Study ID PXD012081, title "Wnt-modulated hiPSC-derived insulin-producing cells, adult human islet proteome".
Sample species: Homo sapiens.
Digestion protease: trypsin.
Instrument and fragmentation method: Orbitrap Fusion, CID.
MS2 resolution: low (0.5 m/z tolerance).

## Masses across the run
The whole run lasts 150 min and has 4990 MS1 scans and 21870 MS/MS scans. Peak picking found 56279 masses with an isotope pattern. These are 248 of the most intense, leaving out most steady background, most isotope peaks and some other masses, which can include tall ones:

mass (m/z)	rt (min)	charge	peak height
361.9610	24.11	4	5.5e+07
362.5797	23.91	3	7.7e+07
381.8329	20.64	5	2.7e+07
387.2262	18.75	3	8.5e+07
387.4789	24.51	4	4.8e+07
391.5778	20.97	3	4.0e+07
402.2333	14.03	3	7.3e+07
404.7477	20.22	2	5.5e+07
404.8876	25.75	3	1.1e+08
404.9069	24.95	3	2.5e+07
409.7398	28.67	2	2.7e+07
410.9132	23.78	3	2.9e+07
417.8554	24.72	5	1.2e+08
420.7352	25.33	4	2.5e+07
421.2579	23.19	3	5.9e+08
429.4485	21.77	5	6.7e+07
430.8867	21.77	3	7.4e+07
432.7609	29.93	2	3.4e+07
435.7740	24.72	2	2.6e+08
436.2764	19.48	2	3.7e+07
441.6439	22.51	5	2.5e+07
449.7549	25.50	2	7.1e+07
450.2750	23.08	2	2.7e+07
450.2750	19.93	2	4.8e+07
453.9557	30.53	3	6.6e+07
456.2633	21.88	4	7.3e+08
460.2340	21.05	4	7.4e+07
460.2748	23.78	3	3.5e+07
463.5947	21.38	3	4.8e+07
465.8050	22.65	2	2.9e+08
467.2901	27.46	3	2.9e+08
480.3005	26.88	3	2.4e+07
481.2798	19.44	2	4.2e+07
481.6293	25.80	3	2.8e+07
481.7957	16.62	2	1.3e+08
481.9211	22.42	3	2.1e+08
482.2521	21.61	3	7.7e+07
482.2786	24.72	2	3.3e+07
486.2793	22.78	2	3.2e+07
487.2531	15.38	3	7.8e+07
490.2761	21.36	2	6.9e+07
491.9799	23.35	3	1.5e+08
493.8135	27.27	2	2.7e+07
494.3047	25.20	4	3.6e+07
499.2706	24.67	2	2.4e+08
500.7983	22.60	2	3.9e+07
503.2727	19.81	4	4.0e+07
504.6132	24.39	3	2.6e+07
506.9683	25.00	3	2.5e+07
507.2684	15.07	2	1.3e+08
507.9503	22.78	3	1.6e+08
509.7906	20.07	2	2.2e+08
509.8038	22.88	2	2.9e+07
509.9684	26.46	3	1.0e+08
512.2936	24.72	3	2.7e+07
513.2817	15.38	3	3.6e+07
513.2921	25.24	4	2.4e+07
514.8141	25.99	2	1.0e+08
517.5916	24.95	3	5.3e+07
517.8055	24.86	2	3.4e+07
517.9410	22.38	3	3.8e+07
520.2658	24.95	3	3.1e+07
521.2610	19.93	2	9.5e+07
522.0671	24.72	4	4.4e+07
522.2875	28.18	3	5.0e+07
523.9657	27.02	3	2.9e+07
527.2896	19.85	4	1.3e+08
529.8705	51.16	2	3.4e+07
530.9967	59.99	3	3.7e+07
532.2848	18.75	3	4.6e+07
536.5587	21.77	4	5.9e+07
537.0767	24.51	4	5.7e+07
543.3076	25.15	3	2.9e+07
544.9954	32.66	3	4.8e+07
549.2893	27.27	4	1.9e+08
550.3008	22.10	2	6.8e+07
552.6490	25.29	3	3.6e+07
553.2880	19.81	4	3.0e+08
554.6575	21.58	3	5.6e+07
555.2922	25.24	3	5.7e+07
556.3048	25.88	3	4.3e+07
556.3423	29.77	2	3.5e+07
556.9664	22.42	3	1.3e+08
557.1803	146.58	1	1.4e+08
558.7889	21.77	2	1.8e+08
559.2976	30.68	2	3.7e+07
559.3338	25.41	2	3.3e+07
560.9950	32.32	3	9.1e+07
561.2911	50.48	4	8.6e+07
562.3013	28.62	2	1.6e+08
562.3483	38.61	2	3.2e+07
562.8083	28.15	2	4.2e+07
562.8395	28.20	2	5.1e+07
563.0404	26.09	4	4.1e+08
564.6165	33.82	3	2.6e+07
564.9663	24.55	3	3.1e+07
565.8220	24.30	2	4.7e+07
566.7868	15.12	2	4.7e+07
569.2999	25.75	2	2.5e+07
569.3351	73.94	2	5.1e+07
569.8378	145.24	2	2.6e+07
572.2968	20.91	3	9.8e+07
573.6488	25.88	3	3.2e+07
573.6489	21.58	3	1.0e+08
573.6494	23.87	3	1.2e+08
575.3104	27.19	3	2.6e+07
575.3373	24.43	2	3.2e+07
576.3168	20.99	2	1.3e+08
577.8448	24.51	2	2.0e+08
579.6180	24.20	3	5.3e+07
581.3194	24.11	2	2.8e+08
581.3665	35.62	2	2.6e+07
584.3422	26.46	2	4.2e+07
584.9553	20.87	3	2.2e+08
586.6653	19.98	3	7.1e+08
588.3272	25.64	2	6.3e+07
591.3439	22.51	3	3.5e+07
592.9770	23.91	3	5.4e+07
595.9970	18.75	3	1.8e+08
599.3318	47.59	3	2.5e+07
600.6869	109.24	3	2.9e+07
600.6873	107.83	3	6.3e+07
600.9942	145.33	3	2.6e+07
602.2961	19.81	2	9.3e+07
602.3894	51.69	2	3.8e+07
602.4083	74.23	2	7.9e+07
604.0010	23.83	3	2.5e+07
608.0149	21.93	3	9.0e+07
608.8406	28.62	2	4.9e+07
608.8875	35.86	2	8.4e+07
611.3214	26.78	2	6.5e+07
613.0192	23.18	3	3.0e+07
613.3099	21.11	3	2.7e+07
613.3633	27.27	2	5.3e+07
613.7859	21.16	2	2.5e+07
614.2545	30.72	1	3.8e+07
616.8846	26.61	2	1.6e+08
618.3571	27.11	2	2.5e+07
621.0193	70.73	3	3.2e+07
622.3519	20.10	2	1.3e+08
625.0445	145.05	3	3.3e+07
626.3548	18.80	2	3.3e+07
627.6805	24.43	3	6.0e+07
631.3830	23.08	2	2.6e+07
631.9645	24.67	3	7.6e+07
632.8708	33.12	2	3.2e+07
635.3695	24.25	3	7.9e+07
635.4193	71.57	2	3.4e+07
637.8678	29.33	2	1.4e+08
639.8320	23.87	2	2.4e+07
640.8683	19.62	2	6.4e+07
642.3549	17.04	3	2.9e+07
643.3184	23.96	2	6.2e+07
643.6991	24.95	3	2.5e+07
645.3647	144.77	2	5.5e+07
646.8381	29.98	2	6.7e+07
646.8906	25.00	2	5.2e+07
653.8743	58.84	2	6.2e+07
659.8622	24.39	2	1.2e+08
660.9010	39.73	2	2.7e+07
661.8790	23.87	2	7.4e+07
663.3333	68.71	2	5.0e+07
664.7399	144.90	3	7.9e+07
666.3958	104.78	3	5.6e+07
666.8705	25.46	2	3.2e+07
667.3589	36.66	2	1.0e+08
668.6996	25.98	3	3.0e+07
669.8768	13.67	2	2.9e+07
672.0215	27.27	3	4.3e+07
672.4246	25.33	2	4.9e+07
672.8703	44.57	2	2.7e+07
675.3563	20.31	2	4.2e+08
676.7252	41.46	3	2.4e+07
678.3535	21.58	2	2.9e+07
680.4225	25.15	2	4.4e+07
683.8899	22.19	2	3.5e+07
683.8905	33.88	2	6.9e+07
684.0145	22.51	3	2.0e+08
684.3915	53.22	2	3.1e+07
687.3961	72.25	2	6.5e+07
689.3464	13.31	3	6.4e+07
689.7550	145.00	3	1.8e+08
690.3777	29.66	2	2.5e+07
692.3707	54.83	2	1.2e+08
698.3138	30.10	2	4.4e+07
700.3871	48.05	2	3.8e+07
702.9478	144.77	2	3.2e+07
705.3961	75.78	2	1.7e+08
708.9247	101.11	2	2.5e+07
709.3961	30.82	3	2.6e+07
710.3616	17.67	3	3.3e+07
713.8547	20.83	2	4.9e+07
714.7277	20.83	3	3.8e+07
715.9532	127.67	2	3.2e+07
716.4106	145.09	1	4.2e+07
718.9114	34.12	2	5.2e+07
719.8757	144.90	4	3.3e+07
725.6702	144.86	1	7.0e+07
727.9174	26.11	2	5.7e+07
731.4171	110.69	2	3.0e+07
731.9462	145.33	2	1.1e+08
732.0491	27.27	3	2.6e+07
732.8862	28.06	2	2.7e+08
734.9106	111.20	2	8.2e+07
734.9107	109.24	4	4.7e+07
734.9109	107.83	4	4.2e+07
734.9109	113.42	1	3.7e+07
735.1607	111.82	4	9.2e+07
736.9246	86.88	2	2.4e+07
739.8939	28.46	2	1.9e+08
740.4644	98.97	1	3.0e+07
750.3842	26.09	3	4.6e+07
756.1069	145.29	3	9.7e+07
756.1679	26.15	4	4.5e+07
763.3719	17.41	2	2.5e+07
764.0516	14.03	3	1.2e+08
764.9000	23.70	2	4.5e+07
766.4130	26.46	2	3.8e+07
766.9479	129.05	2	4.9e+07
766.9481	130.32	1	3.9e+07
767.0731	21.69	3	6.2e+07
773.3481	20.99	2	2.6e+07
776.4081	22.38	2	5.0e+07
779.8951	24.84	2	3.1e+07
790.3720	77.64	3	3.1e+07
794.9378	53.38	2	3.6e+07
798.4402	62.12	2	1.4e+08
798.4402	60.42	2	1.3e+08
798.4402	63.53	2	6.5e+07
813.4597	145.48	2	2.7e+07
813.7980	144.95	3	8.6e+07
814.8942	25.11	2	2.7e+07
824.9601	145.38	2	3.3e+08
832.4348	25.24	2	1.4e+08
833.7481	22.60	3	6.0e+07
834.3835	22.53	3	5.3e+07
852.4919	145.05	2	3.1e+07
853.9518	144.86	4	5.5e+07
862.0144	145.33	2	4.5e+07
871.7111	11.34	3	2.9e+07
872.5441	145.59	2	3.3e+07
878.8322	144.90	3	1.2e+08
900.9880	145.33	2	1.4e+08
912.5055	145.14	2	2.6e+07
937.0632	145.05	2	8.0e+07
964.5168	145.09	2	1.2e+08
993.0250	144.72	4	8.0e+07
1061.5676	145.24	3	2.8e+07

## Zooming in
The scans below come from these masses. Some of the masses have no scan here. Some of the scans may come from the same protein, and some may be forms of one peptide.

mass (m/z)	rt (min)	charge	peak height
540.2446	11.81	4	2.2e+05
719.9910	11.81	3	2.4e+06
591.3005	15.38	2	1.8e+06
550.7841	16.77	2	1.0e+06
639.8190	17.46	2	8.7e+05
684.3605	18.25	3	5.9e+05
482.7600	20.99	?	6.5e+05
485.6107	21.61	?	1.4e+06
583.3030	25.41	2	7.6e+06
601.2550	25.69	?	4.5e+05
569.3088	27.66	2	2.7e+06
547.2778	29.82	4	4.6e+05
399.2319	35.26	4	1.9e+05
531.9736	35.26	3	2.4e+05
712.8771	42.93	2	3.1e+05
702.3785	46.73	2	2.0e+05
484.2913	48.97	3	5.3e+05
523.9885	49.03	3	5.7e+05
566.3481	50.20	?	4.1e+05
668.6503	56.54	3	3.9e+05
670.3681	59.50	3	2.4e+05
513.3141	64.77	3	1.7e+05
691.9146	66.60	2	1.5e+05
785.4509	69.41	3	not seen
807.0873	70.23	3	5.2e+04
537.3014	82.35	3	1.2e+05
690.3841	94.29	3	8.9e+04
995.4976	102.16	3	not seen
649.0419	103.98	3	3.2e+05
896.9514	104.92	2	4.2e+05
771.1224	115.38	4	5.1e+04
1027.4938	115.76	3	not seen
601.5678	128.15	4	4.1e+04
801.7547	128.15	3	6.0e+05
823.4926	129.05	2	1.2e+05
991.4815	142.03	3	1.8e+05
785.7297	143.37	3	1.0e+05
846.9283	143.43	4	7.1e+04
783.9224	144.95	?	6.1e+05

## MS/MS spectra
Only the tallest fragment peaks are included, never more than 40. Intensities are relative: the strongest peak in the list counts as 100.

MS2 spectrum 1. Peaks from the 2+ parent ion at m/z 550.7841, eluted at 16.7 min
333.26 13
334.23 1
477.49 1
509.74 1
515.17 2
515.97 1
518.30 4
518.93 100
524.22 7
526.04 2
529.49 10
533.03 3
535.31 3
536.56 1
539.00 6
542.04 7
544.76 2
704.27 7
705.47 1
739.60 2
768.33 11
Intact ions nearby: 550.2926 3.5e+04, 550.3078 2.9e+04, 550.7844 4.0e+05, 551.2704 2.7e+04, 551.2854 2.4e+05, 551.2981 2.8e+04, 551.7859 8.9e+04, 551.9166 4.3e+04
Peptide call: (tmt)-YLM(ox)DTGR, probability 60%
Ions assigned:
333.26,y3
768.33,b4

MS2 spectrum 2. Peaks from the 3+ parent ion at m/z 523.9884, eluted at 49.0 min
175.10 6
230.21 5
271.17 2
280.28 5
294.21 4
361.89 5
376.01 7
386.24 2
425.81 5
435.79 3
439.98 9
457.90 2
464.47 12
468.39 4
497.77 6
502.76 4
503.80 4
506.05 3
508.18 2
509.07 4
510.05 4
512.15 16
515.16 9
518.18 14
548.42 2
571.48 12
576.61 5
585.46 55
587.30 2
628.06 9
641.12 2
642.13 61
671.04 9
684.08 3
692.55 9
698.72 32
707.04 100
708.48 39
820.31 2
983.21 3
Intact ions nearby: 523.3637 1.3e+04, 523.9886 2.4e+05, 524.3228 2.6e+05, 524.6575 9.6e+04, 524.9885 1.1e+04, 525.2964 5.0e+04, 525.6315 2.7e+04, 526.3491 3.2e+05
Peptide call: (tmt)-K(tmt)YQGSFILR, probability 99%
Ions assigned:
642.13,b7^2+
585.46,b6^2+
698.72,b8^2+
512.15,b5^2+
518.18,parent-H2O^3+
692.55,y6
439.98,b3^2+
376.01,b2^2+
175.10,y1
468.39,b4^2+
294.21,b1^2+
502.76,b5-H2O^2+
820.31,y7
271.17,y2-NH3
548.42,y4

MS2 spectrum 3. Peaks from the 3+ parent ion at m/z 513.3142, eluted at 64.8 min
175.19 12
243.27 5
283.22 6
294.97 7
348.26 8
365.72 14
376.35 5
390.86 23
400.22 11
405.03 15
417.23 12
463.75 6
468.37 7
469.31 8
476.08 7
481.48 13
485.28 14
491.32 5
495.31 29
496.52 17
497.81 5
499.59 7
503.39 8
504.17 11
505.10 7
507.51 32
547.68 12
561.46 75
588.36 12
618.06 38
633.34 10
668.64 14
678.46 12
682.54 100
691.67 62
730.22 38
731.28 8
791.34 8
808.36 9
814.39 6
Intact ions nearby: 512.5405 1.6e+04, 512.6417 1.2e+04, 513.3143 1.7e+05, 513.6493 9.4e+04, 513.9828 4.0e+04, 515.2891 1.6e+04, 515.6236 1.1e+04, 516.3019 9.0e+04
Peptide call: (tmt)-VRPLLPSELER, probability 99%
Ions assigned:
682.54,b10^2+
561.46,b8^2+
730.22,y6
618.06,b9^2+
507.51,parent-H2O^3+
405.03,b5^2+
365.72,y6^2+
485.28,b2
417.23,y3
678.46,b4-NH3
175.19,y1
400.22,y3-NH3
633.34,y5
808.36,b5
731.28,y6 iso1
348.26,b4^2+
468.37,b2-NH3
243.27,b2^2+

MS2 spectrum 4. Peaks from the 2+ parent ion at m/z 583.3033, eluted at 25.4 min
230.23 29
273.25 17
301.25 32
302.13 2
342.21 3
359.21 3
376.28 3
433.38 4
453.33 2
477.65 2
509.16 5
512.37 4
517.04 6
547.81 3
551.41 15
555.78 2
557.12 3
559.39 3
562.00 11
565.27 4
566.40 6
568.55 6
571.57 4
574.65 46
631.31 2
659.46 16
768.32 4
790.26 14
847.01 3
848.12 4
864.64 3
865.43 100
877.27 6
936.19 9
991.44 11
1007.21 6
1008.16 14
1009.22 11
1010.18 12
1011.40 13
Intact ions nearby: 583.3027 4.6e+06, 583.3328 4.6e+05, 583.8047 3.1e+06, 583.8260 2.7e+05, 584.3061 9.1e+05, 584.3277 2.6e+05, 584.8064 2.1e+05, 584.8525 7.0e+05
Peptide call: (tmt)-APGGFMSNR, probability 99%
Ions assigned:
865.43,y8
574.65,parent-H2O^2+
301.25,b1
273.25,a1
659.46,b5
790.26,b6
991.44,b8
877.27,b7
768.32,y7
512.37,b4
433.38,y8^2+
376.28,y3
359.21,y3-NH3
631.31,a5

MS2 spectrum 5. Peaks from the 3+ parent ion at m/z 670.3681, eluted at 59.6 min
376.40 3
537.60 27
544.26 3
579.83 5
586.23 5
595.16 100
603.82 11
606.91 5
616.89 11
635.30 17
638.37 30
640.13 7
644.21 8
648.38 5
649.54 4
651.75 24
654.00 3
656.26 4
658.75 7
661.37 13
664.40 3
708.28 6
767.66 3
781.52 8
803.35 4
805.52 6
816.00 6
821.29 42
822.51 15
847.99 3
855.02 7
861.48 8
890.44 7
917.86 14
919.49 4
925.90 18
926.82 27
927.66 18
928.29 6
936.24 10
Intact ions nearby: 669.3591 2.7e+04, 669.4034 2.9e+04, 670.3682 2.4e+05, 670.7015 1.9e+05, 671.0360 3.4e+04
Peptide call: (tmt)-AVNSK(tmt)DDLPYC(cam)LR, probability 99%
Ions assigned:
595.16,b7^2+
821.29,y6
537.60,b6^2+ or y11^3+
651.75,b8^2+
917.86,b12^2+
936.24,y7
781.52,b10^2+
861.48,b11^2+
855.02,y12^2+
708.28,y5
805.52,y11^2+

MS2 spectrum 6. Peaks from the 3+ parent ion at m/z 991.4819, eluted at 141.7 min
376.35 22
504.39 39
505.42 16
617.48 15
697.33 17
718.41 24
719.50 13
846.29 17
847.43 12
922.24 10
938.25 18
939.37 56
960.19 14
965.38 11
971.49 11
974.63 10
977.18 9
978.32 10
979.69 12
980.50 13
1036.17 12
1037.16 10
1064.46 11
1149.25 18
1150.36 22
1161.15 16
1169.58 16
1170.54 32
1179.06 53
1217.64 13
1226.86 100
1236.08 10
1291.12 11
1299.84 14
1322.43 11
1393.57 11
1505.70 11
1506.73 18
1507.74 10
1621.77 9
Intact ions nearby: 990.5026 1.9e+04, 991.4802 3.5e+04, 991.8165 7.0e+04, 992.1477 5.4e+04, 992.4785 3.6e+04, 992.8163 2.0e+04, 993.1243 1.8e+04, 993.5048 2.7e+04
Peptide call: (tmt)-EDGEDFNLGDALDSSNSMQTIQK(tmt), probability 99%
Ions assigned:
504.39,y2
718.41,y4
376.35,y1
846.29,y5
505.42,y2 iso1
1169.58,b20-H2O^2+
617.48,y3
960.19,y16-H2O^2+
719.50,y4 iso1
847.43,y5 iso1
1505.70,b12
1064.46,y7
922.24,b6

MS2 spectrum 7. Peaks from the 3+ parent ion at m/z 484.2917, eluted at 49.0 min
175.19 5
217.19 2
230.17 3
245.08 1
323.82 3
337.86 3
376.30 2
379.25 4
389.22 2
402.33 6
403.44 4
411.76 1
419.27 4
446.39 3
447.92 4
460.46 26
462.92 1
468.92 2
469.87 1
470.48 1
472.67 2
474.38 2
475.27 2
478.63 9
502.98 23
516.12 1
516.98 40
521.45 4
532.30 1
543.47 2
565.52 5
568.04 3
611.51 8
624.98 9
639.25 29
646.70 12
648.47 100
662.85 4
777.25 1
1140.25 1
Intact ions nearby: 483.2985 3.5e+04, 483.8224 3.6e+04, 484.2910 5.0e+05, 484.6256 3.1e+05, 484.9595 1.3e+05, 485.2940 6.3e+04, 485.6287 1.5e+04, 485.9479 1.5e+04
Peptide call: (tmt)-SK(tmt)MNIPFR, probability 99%
Ions assigned:
516.98,b5^2+
639.25,b7^2+
460.46,b4^2+
646.70,a2 or y5
478.63,parent-H2O^3+
402.33,y3-NH3
175.19,y1
565.52,b6^2+
419.27,y3
379.25,y7^3+
568.04,y7^2+
337.86,b2^2+
323.82,y5^2+

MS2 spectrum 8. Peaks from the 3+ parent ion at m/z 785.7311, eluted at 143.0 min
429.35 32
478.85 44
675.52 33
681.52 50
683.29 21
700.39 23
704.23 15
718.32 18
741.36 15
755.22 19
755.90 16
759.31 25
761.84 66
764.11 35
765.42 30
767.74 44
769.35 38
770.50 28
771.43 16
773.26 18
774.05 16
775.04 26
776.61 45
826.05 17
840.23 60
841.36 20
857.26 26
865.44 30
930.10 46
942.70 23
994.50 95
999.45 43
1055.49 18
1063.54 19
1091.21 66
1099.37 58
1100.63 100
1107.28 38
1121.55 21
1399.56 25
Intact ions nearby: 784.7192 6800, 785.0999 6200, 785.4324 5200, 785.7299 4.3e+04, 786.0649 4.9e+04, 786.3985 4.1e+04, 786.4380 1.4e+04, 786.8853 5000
Peptide call: (tmt)-QLC(cam)SFEIYEVPWENRR, probability 99%
Ions assigned:
994.50,b6
1091.21,b15^2+
681.52,y10^2+
478.85,y7^2+
999.45,y15^2+
1107.28,b7
429.35,y6^2+
865.44,b5
857.26,y6
1399.56,b9
700.39,b9^2+ or b4-H2O
942.70,y14^2+
718.32,b4

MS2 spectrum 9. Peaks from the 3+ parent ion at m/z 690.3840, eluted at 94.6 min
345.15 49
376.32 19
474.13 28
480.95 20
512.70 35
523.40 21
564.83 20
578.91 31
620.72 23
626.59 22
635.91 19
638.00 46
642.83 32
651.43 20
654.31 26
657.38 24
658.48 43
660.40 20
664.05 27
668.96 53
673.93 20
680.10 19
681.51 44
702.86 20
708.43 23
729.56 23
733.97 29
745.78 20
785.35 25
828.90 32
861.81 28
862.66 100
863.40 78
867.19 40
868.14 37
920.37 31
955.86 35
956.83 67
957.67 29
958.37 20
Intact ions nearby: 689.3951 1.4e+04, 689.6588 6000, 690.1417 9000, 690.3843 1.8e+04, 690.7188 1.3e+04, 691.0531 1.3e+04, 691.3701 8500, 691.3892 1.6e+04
Peptide call: (tmt)-N(deam)EEK(tmt)PVQMMFK(tmt), probability 98%
Ions assigned:
863.40,y10^2+
345.15,b1
642.83,b7^2+
578.91,b6^2+
733.97,y8^2+
474.13,b2
654.31,y3
785.35,y4
708.43,b8^2+
523.40,y2
480.95,b4^2+
376.32,y1

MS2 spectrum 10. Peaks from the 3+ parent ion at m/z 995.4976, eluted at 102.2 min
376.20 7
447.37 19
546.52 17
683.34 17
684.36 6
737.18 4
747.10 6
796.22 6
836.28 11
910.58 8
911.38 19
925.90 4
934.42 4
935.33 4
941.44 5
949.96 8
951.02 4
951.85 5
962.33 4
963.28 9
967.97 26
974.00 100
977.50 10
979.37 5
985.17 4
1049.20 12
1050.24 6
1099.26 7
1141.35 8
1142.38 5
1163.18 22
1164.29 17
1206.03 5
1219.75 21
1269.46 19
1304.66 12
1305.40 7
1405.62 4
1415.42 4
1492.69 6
Peptide call: (tmt)-SC(cam)M(ox)IVNVNPC(cam)ASTYDETLHVAK(tmt) picked at isotope +1, probability 95%
Ions assigned:
967.97,y15^2+
1219.75,b19^2+
911.38,y14^2+
1269.46,b20^2+
447.37,y2
683.34,y4
546.52,y3
1304.66,y9 or b21^2+
1049.20,b7
836.28,b5
376.20,y1
1492.69,y11
747.10,y11^2+
684.36,y4 iso1
1050.24,b7 iso1
979.37,b15^2+
1405.62,y10
737.18,b4

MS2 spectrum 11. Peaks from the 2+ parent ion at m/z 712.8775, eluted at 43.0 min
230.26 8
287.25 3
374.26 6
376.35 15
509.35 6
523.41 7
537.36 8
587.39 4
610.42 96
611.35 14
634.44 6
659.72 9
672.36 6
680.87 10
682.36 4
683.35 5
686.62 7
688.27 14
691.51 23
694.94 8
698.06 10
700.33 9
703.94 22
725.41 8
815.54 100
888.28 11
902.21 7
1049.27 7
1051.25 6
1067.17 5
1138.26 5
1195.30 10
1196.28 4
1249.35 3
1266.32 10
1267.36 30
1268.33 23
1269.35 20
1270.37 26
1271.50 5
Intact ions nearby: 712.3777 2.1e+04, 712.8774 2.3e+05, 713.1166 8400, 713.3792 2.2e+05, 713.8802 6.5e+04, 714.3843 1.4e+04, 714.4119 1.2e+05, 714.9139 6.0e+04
Peptide call: (tmt)-GSYYDSFK(tmt), probability 99%
Ions assigned:
815.54,b5
610.42,y3
703.94,parent-H2O^2+
376.35,y1
611.35,y3 iso1
700.33,b4
725.41,y4
537.36,b3
523.41,y2
509.35,a3
672.36,a4
374.26,b2
683.35,b4-NH3
682.36,b4-H2O
287.25,b1

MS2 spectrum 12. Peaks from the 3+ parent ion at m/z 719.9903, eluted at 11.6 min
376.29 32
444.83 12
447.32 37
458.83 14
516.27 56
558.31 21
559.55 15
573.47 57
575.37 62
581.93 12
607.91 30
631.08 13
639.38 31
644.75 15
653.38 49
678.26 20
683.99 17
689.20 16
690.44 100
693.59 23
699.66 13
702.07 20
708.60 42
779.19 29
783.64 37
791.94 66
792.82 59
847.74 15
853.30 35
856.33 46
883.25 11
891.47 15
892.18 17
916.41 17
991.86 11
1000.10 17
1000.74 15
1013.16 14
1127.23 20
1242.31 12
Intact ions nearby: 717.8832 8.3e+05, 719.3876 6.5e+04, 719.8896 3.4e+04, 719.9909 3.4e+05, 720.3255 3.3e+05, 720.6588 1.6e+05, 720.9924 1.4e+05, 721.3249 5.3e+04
Peptide call: (tmt)-C(cam)C(cam)QTHDNC(cam)YDQAK(tmt), probability 99%
Ions assigned:
690.44,y4
575.37,y3
573.47,b7^2+
516.27,b6^2+
653.38,b8^2+
856.33,b11^2+
447.32,y2
853.30,y5
376.29,y1
779.19,b4
558.31,y3-NH3
678.26,b3
892.18,b12^2+
916.41,b5
458.83,b5^2+

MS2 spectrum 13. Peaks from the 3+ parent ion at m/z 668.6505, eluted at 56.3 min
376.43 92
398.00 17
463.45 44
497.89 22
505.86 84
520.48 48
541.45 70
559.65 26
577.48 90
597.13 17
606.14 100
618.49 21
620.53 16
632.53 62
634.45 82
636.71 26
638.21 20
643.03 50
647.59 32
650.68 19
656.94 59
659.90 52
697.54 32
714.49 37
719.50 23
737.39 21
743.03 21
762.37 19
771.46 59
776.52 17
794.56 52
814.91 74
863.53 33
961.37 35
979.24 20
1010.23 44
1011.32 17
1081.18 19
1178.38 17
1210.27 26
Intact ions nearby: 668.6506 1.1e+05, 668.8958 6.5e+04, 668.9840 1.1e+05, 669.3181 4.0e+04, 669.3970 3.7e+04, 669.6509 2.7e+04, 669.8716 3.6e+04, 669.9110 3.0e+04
Peptide call: (tmt)-WADNFM(ox)AEGC(cam)GGSK(tmt), probability 98%
Ions assigned:
606.14,b8^2+
376.43,y1
577.48,y4
634.45,b9^2+
814.91,b13^2+
541.45,b7^2+
771.46,b12^2+
794.56,y6
520.48,y3
463.45,y2
714.49,b10^2+
863.53,b5
719.50,y5-H2O
497.89,y8^2+
743.03,b11^2+
737.39,y5
762.37,b12-H2O^2+
398.00,y6^2+
597.13,b8-H2O^2+
776.52,y6-H2O

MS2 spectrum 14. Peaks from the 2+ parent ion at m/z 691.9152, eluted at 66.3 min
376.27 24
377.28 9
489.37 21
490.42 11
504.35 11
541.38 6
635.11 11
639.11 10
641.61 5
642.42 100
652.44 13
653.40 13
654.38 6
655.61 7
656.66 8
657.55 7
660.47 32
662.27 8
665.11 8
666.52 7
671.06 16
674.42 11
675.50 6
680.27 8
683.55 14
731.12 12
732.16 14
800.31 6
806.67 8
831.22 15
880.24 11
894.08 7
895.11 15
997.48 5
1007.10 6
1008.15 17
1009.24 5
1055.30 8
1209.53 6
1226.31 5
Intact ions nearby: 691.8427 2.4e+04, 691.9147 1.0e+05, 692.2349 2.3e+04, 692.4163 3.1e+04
Peptide call: no confident match

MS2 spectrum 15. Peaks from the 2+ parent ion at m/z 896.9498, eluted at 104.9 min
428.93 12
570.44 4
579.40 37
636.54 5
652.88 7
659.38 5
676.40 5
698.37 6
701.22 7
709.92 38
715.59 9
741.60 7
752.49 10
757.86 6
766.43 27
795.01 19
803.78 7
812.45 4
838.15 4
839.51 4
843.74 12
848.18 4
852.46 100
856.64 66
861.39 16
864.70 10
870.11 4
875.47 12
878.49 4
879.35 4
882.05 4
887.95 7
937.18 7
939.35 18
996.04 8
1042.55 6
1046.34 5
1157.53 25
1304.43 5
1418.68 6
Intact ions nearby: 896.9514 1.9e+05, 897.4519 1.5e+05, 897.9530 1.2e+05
Peptide call: (tmt)-RLLEDGEDFNLGDA, probability 99%
Ions assigned:
852.46,b13^2+
856.64,b5
709.92,b10^2+
579.40,b8^2+
766.43,b11^2+
1157.53,b8
795.01,b12^2+
741.60,b4
937.18,y9
887.95,parent-H2O^2+
1042.55,b7
1418.68,b10
839.51,b5-NH3

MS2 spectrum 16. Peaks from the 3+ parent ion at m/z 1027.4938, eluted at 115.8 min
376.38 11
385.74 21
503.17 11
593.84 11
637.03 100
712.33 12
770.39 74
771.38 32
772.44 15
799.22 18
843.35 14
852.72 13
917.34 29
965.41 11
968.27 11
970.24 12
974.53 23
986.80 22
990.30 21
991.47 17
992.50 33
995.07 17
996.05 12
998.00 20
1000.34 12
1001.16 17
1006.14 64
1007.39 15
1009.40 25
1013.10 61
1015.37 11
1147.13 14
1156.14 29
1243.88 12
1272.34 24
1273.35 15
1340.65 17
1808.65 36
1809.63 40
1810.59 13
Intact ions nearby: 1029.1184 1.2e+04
Peptide call: (tmt)-TLSVAAAFNEDEDSEPEEM(ox)PPEAK(tmt), probability 90%
Ions assigned:
637.03,y9^2+
770.39,y5
1809.63,b15 iso1
1808.65,b15
771.38,y5 iso1
917.34,y6
1156.14,b19^2+
1272.34,y9
385.74,y5^2+
990.30,b8
1273.35,y9 iso1
1147.13,b19-H2O^2+
843.35,b7
1243.88,b21-H2O^2+
376.38,y1
503.17,a3

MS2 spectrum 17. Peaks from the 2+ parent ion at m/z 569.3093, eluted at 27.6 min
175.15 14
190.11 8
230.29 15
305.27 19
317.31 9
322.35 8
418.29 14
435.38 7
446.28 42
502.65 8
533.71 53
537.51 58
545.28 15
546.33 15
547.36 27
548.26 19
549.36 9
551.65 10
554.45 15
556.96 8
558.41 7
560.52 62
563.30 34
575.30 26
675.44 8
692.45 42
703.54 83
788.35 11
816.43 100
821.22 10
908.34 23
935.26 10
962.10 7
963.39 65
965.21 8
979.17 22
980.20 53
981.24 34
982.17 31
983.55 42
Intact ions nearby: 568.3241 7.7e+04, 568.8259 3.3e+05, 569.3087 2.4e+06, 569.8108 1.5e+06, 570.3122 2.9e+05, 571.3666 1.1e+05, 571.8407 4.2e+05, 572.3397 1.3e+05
Peptide call: (tmt)-SEEQLFR, probability 99%
Ions assigned:
816.43,b5
963.39,b6
560.52,parent-H2O^2+
692.45,y5
446.28,b2
563.30,y4
547.36,a3
575.30,b3
305.27,y2-NH3
175.15,y1
418.29,a2 or y3-NH3
317.31,b1
322.35,y2
675.44,y5-NH3 or a4
558.41,b3-NH3
435.38,y3

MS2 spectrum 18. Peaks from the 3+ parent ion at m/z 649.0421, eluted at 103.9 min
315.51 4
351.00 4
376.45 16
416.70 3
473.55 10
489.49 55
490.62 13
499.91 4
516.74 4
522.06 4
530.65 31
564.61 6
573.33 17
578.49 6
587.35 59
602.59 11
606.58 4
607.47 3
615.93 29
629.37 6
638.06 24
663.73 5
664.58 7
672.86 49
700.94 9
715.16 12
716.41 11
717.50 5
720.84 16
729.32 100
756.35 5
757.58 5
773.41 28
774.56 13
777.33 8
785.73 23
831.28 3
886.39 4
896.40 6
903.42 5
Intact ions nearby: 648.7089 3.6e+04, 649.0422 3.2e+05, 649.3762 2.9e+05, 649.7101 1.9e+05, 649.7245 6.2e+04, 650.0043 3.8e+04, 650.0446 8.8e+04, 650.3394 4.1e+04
Peptide call: (tmt)-YVHAMNNLGNILK(tmt), probability 99%
Ions assigned:
729.32,b11^2+
489.49,y2
530.65,b7^2+
773.41,y5
785.73,b12^2+
376.45,y1
490.62,y2 iso1
774.56,y5 iso1
602.59,y3
716.41,y4
473.55,b6^2+
777.33,y12^2+
629.37,b3
717.50,y4 iso1
351.00,b4^2+

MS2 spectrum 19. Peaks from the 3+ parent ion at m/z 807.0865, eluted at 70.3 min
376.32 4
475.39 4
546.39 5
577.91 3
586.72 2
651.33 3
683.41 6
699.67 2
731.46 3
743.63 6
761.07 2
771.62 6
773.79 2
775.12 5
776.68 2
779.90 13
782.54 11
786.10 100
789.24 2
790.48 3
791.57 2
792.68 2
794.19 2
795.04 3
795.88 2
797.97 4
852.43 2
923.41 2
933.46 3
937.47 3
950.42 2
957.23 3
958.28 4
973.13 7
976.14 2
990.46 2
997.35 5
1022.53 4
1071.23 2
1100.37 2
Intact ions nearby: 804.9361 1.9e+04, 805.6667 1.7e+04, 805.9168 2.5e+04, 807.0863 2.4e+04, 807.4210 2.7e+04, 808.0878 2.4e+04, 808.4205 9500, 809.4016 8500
Peptide call: (tmt)-GGAGENLENTM(ox)AAFQHAVK(tmt), probability 90%
Ions assigned:
973.13,b17^2+
683.41,y4
546.39,y3
475.39,y2
376.32,y1
1022.53,b18^2+
731.46,b13^2+
937.47,b16^2+

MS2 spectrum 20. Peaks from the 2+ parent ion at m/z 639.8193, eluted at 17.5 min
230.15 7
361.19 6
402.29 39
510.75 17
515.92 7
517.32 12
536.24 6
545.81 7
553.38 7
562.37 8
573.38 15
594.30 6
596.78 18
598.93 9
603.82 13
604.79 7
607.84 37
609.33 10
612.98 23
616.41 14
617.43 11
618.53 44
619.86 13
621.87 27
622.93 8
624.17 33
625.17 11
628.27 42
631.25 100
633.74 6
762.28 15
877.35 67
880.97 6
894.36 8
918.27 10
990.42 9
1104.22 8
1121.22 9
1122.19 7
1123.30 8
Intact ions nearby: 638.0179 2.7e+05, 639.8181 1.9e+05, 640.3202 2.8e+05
Peptide call: (tmt)-MSNAEDLNR, probability 99%
Ions assigned:
631.25,parent-H2O^2+
877.35,b6
402.29,y3
762.28,b5
616.41,b4-NH3
517.32,y4
918.27,y8
990.42,b7
562.37,b3
361.19,b1

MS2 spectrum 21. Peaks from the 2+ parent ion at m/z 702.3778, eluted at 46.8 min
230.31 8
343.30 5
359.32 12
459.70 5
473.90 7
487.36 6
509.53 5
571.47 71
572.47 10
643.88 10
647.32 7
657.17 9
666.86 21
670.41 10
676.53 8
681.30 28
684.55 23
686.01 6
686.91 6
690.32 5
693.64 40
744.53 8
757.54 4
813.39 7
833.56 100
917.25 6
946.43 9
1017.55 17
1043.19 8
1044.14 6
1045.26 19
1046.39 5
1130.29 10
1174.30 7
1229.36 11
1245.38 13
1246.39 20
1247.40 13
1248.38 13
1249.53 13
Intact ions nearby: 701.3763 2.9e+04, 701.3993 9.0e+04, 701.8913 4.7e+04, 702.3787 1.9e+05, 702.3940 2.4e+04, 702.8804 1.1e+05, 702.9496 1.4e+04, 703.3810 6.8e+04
Peptide call: (tmt)-EGAC(cam)ADIALVR, probability 99%
Ions assigned:
833.56,b6
571.47,y5
693.64,parent-H2O^2+
1017.55,b8
359.32,b1
572.47,y5 iso1
946.43,b7
647.32,b4
487.36,b3
690.32,a5
757.54,y7

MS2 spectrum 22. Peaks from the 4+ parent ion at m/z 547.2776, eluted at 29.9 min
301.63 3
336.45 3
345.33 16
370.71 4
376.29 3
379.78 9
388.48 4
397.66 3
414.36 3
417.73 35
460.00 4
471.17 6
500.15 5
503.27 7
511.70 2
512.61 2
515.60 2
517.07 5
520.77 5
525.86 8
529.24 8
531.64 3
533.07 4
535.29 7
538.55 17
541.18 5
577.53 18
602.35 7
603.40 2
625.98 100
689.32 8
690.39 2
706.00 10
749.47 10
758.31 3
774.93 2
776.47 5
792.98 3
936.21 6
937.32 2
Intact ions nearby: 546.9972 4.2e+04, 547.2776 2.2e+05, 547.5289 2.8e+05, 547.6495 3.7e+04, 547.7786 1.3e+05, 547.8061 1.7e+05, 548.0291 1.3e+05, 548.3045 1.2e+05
Peptide call: (tmt)-IC(cam)VSSC(cam)PPGHYHADK(tmt), probability 99%
Ions assigned:
625.98,y9^2+
417.73,y9^3+
577.53,y8^2+
345.33,b4^2+
749.47,y11^2+
706.00,y10^2+
529.24,y7^2+ or y12^3+
689.32,b4
602.35,b3
503.27,b2
776.47,b5
792.98,y12^2+
758.31,b5-H2O
376.29,y1
690.39,b4 iso1
603.40,b3 iso1

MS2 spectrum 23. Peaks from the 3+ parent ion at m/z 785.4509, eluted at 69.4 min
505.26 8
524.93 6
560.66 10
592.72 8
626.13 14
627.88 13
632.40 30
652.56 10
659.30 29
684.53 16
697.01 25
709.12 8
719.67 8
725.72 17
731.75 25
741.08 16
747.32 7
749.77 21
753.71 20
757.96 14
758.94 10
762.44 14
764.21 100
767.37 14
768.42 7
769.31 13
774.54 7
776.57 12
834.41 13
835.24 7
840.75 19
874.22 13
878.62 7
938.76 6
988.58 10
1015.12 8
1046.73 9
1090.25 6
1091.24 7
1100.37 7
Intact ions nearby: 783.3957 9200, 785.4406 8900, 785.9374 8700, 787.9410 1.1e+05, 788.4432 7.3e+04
Peptide call: (tmt)-K(tmt)LM(ox)HQAALLGQALQDSR, probability 99%
Ions assigned:
741.08,b9^2+
684.53,b8^2+
627.88,b7^2+
505.26,y4

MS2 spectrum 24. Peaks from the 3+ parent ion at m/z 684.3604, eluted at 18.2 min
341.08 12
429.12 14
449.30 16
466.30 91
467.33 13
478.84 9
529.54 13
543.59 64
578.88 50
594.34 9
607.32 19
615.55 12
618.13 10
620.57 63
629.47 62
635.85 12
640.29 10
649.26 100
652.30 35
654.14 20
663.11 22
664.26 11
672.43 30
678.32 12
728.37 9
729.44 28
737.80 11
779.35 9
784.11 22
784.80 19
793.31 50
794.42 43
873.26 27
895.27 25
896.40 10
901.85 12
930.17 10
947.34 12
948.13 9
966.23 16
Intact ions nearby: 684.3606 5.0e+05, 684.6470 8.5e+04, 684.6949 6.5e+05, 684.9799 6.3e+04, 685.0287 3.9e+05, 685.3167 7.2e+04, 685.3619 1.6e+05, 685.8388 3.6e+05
Peptide call: (tmt)-AR(me)GGC(cam)PGGEATLSQPPPR, probability 35%
Ions assigned:
466.30,y4
543.59,b9^2+
629.47,b11^2+
793.31,b14^2+
578.88,b10^2+
729.44,b13^2+
895.27,y8
654.14,y13^2+
467.33,y4 iso1
341.08,y6^2+
678.32,parent-H2O^3+
896.40,y8 iso1
594.34,y5
478.84,b8^2+

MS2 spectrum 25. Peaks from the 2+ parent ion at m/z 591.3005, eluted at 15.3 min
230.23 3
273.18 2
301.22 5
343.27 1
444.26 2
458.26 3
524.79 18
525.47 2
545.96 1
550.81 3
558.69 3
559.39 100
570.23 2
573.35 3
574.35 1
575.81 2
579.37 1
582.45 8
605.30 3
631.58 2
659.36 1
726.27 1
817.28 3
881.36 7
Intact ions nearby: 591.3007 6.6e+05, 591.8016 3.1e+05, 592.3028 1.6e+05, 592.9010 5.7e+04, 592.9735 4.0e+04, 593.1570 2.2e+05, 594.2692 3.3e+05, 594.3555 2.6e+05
Compared with scan 4, this peptide measures about 15.99 Da heavier. Recurring here: that scan's b1 and b5. Shifted by that mass: that scan's y8 to 881.36.
Peptide call: (tmt)-APGGFM(ox)SNR, probability 90%
Ions assigned:
582.45,parent-H2O^2+
881.36,y8
301.22,b1
659.36,b5

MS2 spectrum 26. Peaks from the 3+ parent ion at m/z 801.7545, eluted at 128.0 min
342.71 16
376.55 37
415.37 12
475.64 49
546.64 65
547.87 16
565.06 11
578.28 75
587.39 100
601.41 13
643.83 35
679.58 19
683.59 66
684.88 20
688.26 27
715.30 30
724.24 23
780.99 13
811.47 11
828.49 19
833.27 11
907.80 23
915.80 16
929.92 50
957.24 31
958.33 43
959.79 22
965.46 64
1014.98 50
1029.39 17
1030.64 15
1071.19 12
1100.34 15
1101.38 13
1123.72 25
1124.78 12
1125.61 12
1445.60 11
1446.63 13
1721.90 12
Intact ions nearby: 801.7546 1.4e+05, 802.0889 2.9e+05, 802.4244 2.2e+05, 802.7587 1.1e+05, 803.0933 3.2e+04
Against scan 19, the neutral mass is about 16.00 Da lighter. Shared peaks include that scan's y1, y2, y3 and y4. Shifted by that mass, divided by the ion's charge: scan 19's b16^2+ to 929.92, b17^2+ to 965.46, b18^2+ to 1014.98.
Peptide call: (tmt)-GGAGENLENTMAAFQHAVK(tmt), probability 99%
Ions assigned:
683.59,y4
546.64,y3
965.46,b17^2+
929.92,b16^2+
1014.98,b18^2+
475.64,y2
958.33,y6
376.55,y1
715.30,b6
688.26,b12^2+
724.24,y11^2+
828.49,b7
1029.39,y7
342.71,y4^2+
601.41,b5
1446.63,y11
415.37,b3
1445.60,b13
811.47,y5

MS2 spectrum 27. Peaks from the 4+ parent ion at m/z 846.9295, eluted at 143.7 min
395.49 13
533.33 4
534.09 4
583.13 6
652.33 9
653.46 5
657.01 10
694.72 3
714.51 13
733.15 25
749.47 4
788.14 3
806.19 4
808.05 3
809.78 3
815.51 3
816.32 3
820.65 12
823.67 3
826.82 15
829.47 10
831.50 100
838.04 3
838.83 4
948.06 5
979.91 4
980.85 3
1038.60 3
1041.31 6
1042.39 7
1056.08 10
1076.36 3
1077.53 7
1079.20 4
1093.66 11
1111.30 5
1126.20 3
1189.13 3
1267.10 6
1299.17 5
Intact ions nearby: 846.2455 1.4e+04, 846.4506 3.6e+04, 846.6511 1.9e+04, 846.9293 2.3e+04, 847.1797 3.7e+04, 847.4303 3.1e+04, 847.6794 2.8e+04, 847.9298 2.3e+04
Peptide call: (tmt)-K(tmt)SDFEVFDALK(tmt)LDSM(ox)ESSETSC(cam)R, probability 99%
Ions assigned:
733.15,b13^3+
395.49,b3^2+
652.33,y5
1041.31,b12^2+
1111.30,y17^2+
533.33,b5^2+
749.47,b9^2+
979.91,y15^2+
806.19,b10^2+

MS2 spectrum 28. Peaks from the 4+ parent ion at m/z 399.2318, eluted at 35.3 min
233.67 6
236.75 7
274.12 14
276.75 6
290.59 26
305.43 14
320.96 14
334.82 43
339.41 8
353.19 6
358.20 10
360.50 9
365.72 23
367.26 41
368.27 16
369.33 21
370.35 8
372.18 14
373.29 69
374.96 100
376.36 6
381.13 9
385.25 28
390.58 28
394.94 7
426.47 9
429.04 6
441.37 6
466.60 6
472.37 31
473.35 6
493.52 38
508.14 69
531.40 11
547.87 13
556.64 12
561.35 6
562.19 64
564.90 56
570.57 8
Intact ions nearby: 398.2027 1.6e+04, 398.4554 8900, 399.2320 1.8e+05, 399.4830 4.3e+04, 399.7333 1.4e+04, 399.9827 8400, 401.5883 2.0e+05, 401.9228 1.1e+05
Peptide call: (tmt)-HVNYLEHVVVR, probability 99%
Ions assigned:
374.96,b7^3+
508.14,y8^2+
373.29,y3
562.19,b7^2+
564.90,y9^2+
367.26,b1
493.52,b6^2+
472.37,y4
305.43,y5^2+
274.12,y2
426.47,y7^2+
394.94,parent-H2O^4+
236.75,y4^2+
429.04,b5^2+
473.35,y4 iso1
233.67,b2^2+

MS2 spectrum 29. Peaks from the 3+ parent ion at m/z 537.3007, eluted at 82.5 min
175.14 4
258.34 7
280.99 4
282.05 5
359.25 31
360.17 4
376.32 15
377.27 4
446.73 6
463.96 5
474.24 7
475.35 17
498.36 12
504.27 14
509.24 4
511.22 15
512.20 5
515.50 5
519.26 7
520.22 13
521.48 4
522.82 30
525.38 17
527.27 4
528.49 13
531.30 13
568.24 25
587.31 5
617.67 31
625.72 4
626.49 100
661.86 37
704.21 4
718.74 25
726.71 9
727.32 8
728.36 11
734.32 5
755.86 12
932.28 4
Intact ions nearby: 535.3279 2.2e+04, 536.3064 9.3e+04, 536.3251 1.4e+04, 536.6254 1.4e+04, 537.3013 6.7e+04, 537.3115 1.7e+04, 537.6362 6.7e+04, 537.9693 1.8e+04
Peptide call: (tmt)-ERYPTFIDALR, probability 99%
Ions assigned:
626.49,y10^2+ or b8^2+
661.86,b9^2+
359.25,y3 or b1
718.74,b10^2+
531.30,parent-H2O^3+
498.36,b2-NH3
258.34,b2^2+
474.24,y4
734.32,y6
587.31,y5
515.50,b2
175.14,y1

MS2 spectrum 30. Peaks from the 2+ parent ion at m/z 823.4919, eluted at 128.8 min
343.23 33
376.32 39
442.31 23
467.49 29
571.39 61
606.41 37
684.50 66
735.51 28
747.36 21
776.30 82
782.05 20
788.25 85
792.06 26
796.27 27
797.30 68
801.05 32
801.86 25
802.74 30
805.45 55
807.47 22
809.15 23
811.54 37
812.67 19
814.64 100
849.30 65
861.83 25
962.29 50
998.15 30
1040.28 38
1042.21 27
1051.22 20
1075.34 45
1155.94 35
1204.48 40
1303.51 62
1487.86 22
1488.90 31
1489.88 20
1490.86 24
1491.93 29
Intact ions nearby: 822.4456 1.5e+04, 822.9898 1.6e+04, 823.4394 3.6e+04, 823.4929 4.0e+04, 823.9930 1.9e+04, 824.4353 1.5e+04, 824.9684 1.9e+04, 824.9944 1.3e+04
Peptide call: (tmt)-IVELLNETEK(tmt), probability 99%
Ions assigned:
814.64,parent-H2O^2+
797.30,b5
684.50,b4
849.30,y5
1303.51,y9
571.39,b3
962.29,y6
1075.34,y7
1204.48,y8
376.32,y1
1040.28,b7
606.41,y3
343.23,b1
735.51,y4
442.31,b2

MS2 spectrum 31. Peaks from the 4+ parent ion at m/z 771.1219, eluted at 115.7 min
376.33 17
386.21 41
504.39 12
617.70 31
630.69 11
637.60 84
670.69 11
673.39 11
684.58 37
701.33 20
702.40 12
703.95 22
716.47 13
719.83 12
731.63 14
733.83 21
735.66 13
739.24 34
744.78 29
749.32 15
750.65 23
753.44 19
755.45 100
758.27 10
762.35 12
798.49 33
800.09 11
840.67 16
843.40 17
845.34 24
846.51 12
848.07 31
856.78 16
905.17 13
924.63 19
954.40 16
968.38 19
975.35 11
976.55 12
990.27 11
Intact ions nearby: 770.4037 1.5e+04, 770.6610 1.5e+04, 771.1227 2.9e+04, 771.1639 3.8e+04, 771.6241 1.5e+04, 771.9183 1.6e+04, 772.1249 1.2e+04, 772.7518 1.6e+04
Peptide call: (tmt)-TLSVAAAFNEDEDSEPEEM(ox)PPEAK(tmt) picked at isotope +1, probability 75%; or (tmt)-TLSVAAAFNEDEDSEP(ox)EEMPPEAK(tmt) picked at isotope +1, probability 10%
The fragments leave the site open.
Ions assigned (best match):
739.24,b12^2+
744.78,y11^2+
701.33,b5
753.44,y5-NH3
924.63,y14^2+
376.33,y1
843.40,b7
840.67,b14^2+
905.17,b15^2+
702.40,b5 iso1
673.39,y4

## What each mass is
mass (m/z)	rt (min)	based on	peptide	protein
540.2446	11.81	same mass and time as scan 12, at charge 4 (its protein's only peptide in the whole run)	(tmt)-C(cam)C(cam)QTHDNC(cam)YDQAK(tmt)	PLA2G1B (rests on one peptide)
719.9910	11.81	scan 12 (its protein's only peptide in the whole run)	(tmt)-C(cam)C(cam)QTHDNC(cam)YDQAK(tmt)	PLA2G1B (rests on one peptide)
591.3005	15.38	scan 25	(tmt)-APGGFM(ox)SNR	SCYL1
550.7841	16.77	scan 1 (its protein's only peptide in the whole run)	(tmt)-YLM(ox)DTGR (uncertain)	EHBP1, if the peptide is right (rests on one peptide)
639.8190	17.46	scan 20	(tmt)-MSNAEDLNR	MAU2
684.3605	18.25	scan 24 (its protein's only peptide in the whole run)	(tmt)-AR(me)GGC(cam)PGGEATLSQPPPR (only a guess)	BTF3, if the peptide is right (rests on one peptide)
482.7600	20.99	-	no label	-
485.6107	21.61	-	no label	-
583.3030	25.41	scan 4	(tmt)-APGGFMSNR	SCYL1
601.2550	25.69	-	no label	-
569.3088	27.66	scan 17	(tmt)-SEEQLFR	TMTC4
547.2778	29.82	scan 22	(tmt)-IC(cam)VSSC(cam)PPGHYHADK(tmt)	PCSK5
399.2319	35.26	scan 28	(tmt)-HVNYLEHVVVR	PCSK5
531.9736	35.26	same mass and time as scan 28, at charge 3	(tmt)-HVNYLEHVVVR	PCSK5
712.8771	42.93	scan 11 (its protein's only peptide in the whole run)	(tmt)-GSYYDSFK(tmt)	ST6GAL1 (rests on one peptide)
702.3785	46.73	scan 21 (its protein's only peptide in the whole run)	(tmt)-EGAC(cam)ADIALVR	PRSS22 (rests on one peptide)
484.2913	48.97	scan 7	(tmt)-SK(tmt)MNIPFR	PSAT1
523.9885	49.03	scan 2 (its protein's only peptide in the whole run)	(tmt)-K(tmt)YQGSFILR	EARS2 (rests on one peptide)
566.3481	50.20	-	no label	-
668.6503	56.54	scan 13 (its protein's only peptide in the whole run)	(tmt)-WADNFM(ox)AEGC(cam)GGSK(tmt)	SLC35F6 (rests on one peptide)
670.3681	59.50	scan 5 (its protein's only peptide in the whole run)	(tmt)-AVNSK(tmt)DDLPYC(cam)LR	PAN3 (rests on one peptide)
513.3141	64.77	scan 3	(tmt)-VRPLLPSELER	KIF20A
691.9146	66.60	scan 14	no label	-
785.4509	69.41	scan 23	(tmt)-K(tmt)LM(ox)HQAALLGQALQDSR	TXNRD1
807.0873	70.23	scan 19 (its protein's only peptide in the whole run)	(tmt)-GGAGENLENTM(ox)AAFQHAVK(tmt)	GDPD1 (rests on one peptide)
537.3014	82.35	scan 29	(tmt)-ERYPTFIDALR	PES1
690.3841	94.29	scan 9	(tmt)-N(deam)EEK(tmt)PVQMMFK(tmt)	SERPINB6
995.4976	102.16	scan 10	(tmt)-SC(cam)M(ox)IVNVNPC(cam)ASTYDETLHVAK(tmt) picked at isotope +1	KIF20A
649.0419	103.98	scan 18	(tmt)-YVHAMNNLGNILK(tmt)	TMTC4
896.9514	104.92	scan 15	(tmt)-RLLEDGEDFNLGDA	KRT18 (or a close relative)
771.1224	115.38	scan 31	(tmt)-TLSVAAAFNEDEDSEPEEM(ox)PPEAK(tmt) picked at isotope +1 (site uncertain)	PCNP
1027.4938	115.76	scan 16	(tmt)-TLSVAAAFNEDEDSEPEEM(ox)PPEAK(tmt)	PCNP
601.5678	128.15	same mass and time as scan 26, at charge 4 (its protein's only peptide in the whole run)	(tmt)-GGAGENLENTMAAFQHAVK(tmt)	GDPD1 (rests on one peptide)
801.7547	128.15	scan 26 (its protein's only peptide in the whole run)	(tmt)-GGAGENLENTMAAFQHAVK(tmt)	GDPD1 (rests on one peptide)
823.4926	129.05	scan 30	(tmt)-IVELLNETEK(tmt)	AKAP9
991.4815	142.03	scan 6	(tmt)-EDGEDFNLGDALDSSNSMQTIQK(tmt)	KRT18 (or a close relative)
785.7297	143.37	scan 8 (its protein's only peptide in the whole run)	(tmt)-QLC(cam)SFEIYEVPWENRR	CST1 (rests on one peptide)
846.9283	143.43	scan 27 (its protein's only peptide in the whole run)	(tmt)-K(tmt)SDFEVFDALK(tmt)LDSM(ox)ESSETSC(cam)R	PRKAB2 (rests on one peptide)
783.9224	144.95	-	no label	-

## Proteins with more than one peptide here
- Scans 3 and 10: 2 peptides of Kinesin-like protein KIF20A (KIF20A, O95235). These scans cover residues 71-81 and 478-499 of its 890 residues.
- Scans 6 and 15: 2 peptides of Keratin, type I cytoskeletal 18 (KRT18, P05783). These scans cover residues 382-407 of its 430 residues.
- Scans 17 and 18: 2 peptides of Protein O-mannosyl-transferase TMTC4 (TMTC4, Q5T4D3). These scans cover residues 466-472 and 515-527 of its 741 residues.
- Scans 22 and 28: 2 peptides of Proprotein convertase subtilisin/kexin type 5 (PCSK5, Q92824). These scans cover residues 501-511 and 669-683 of its 1860 residues.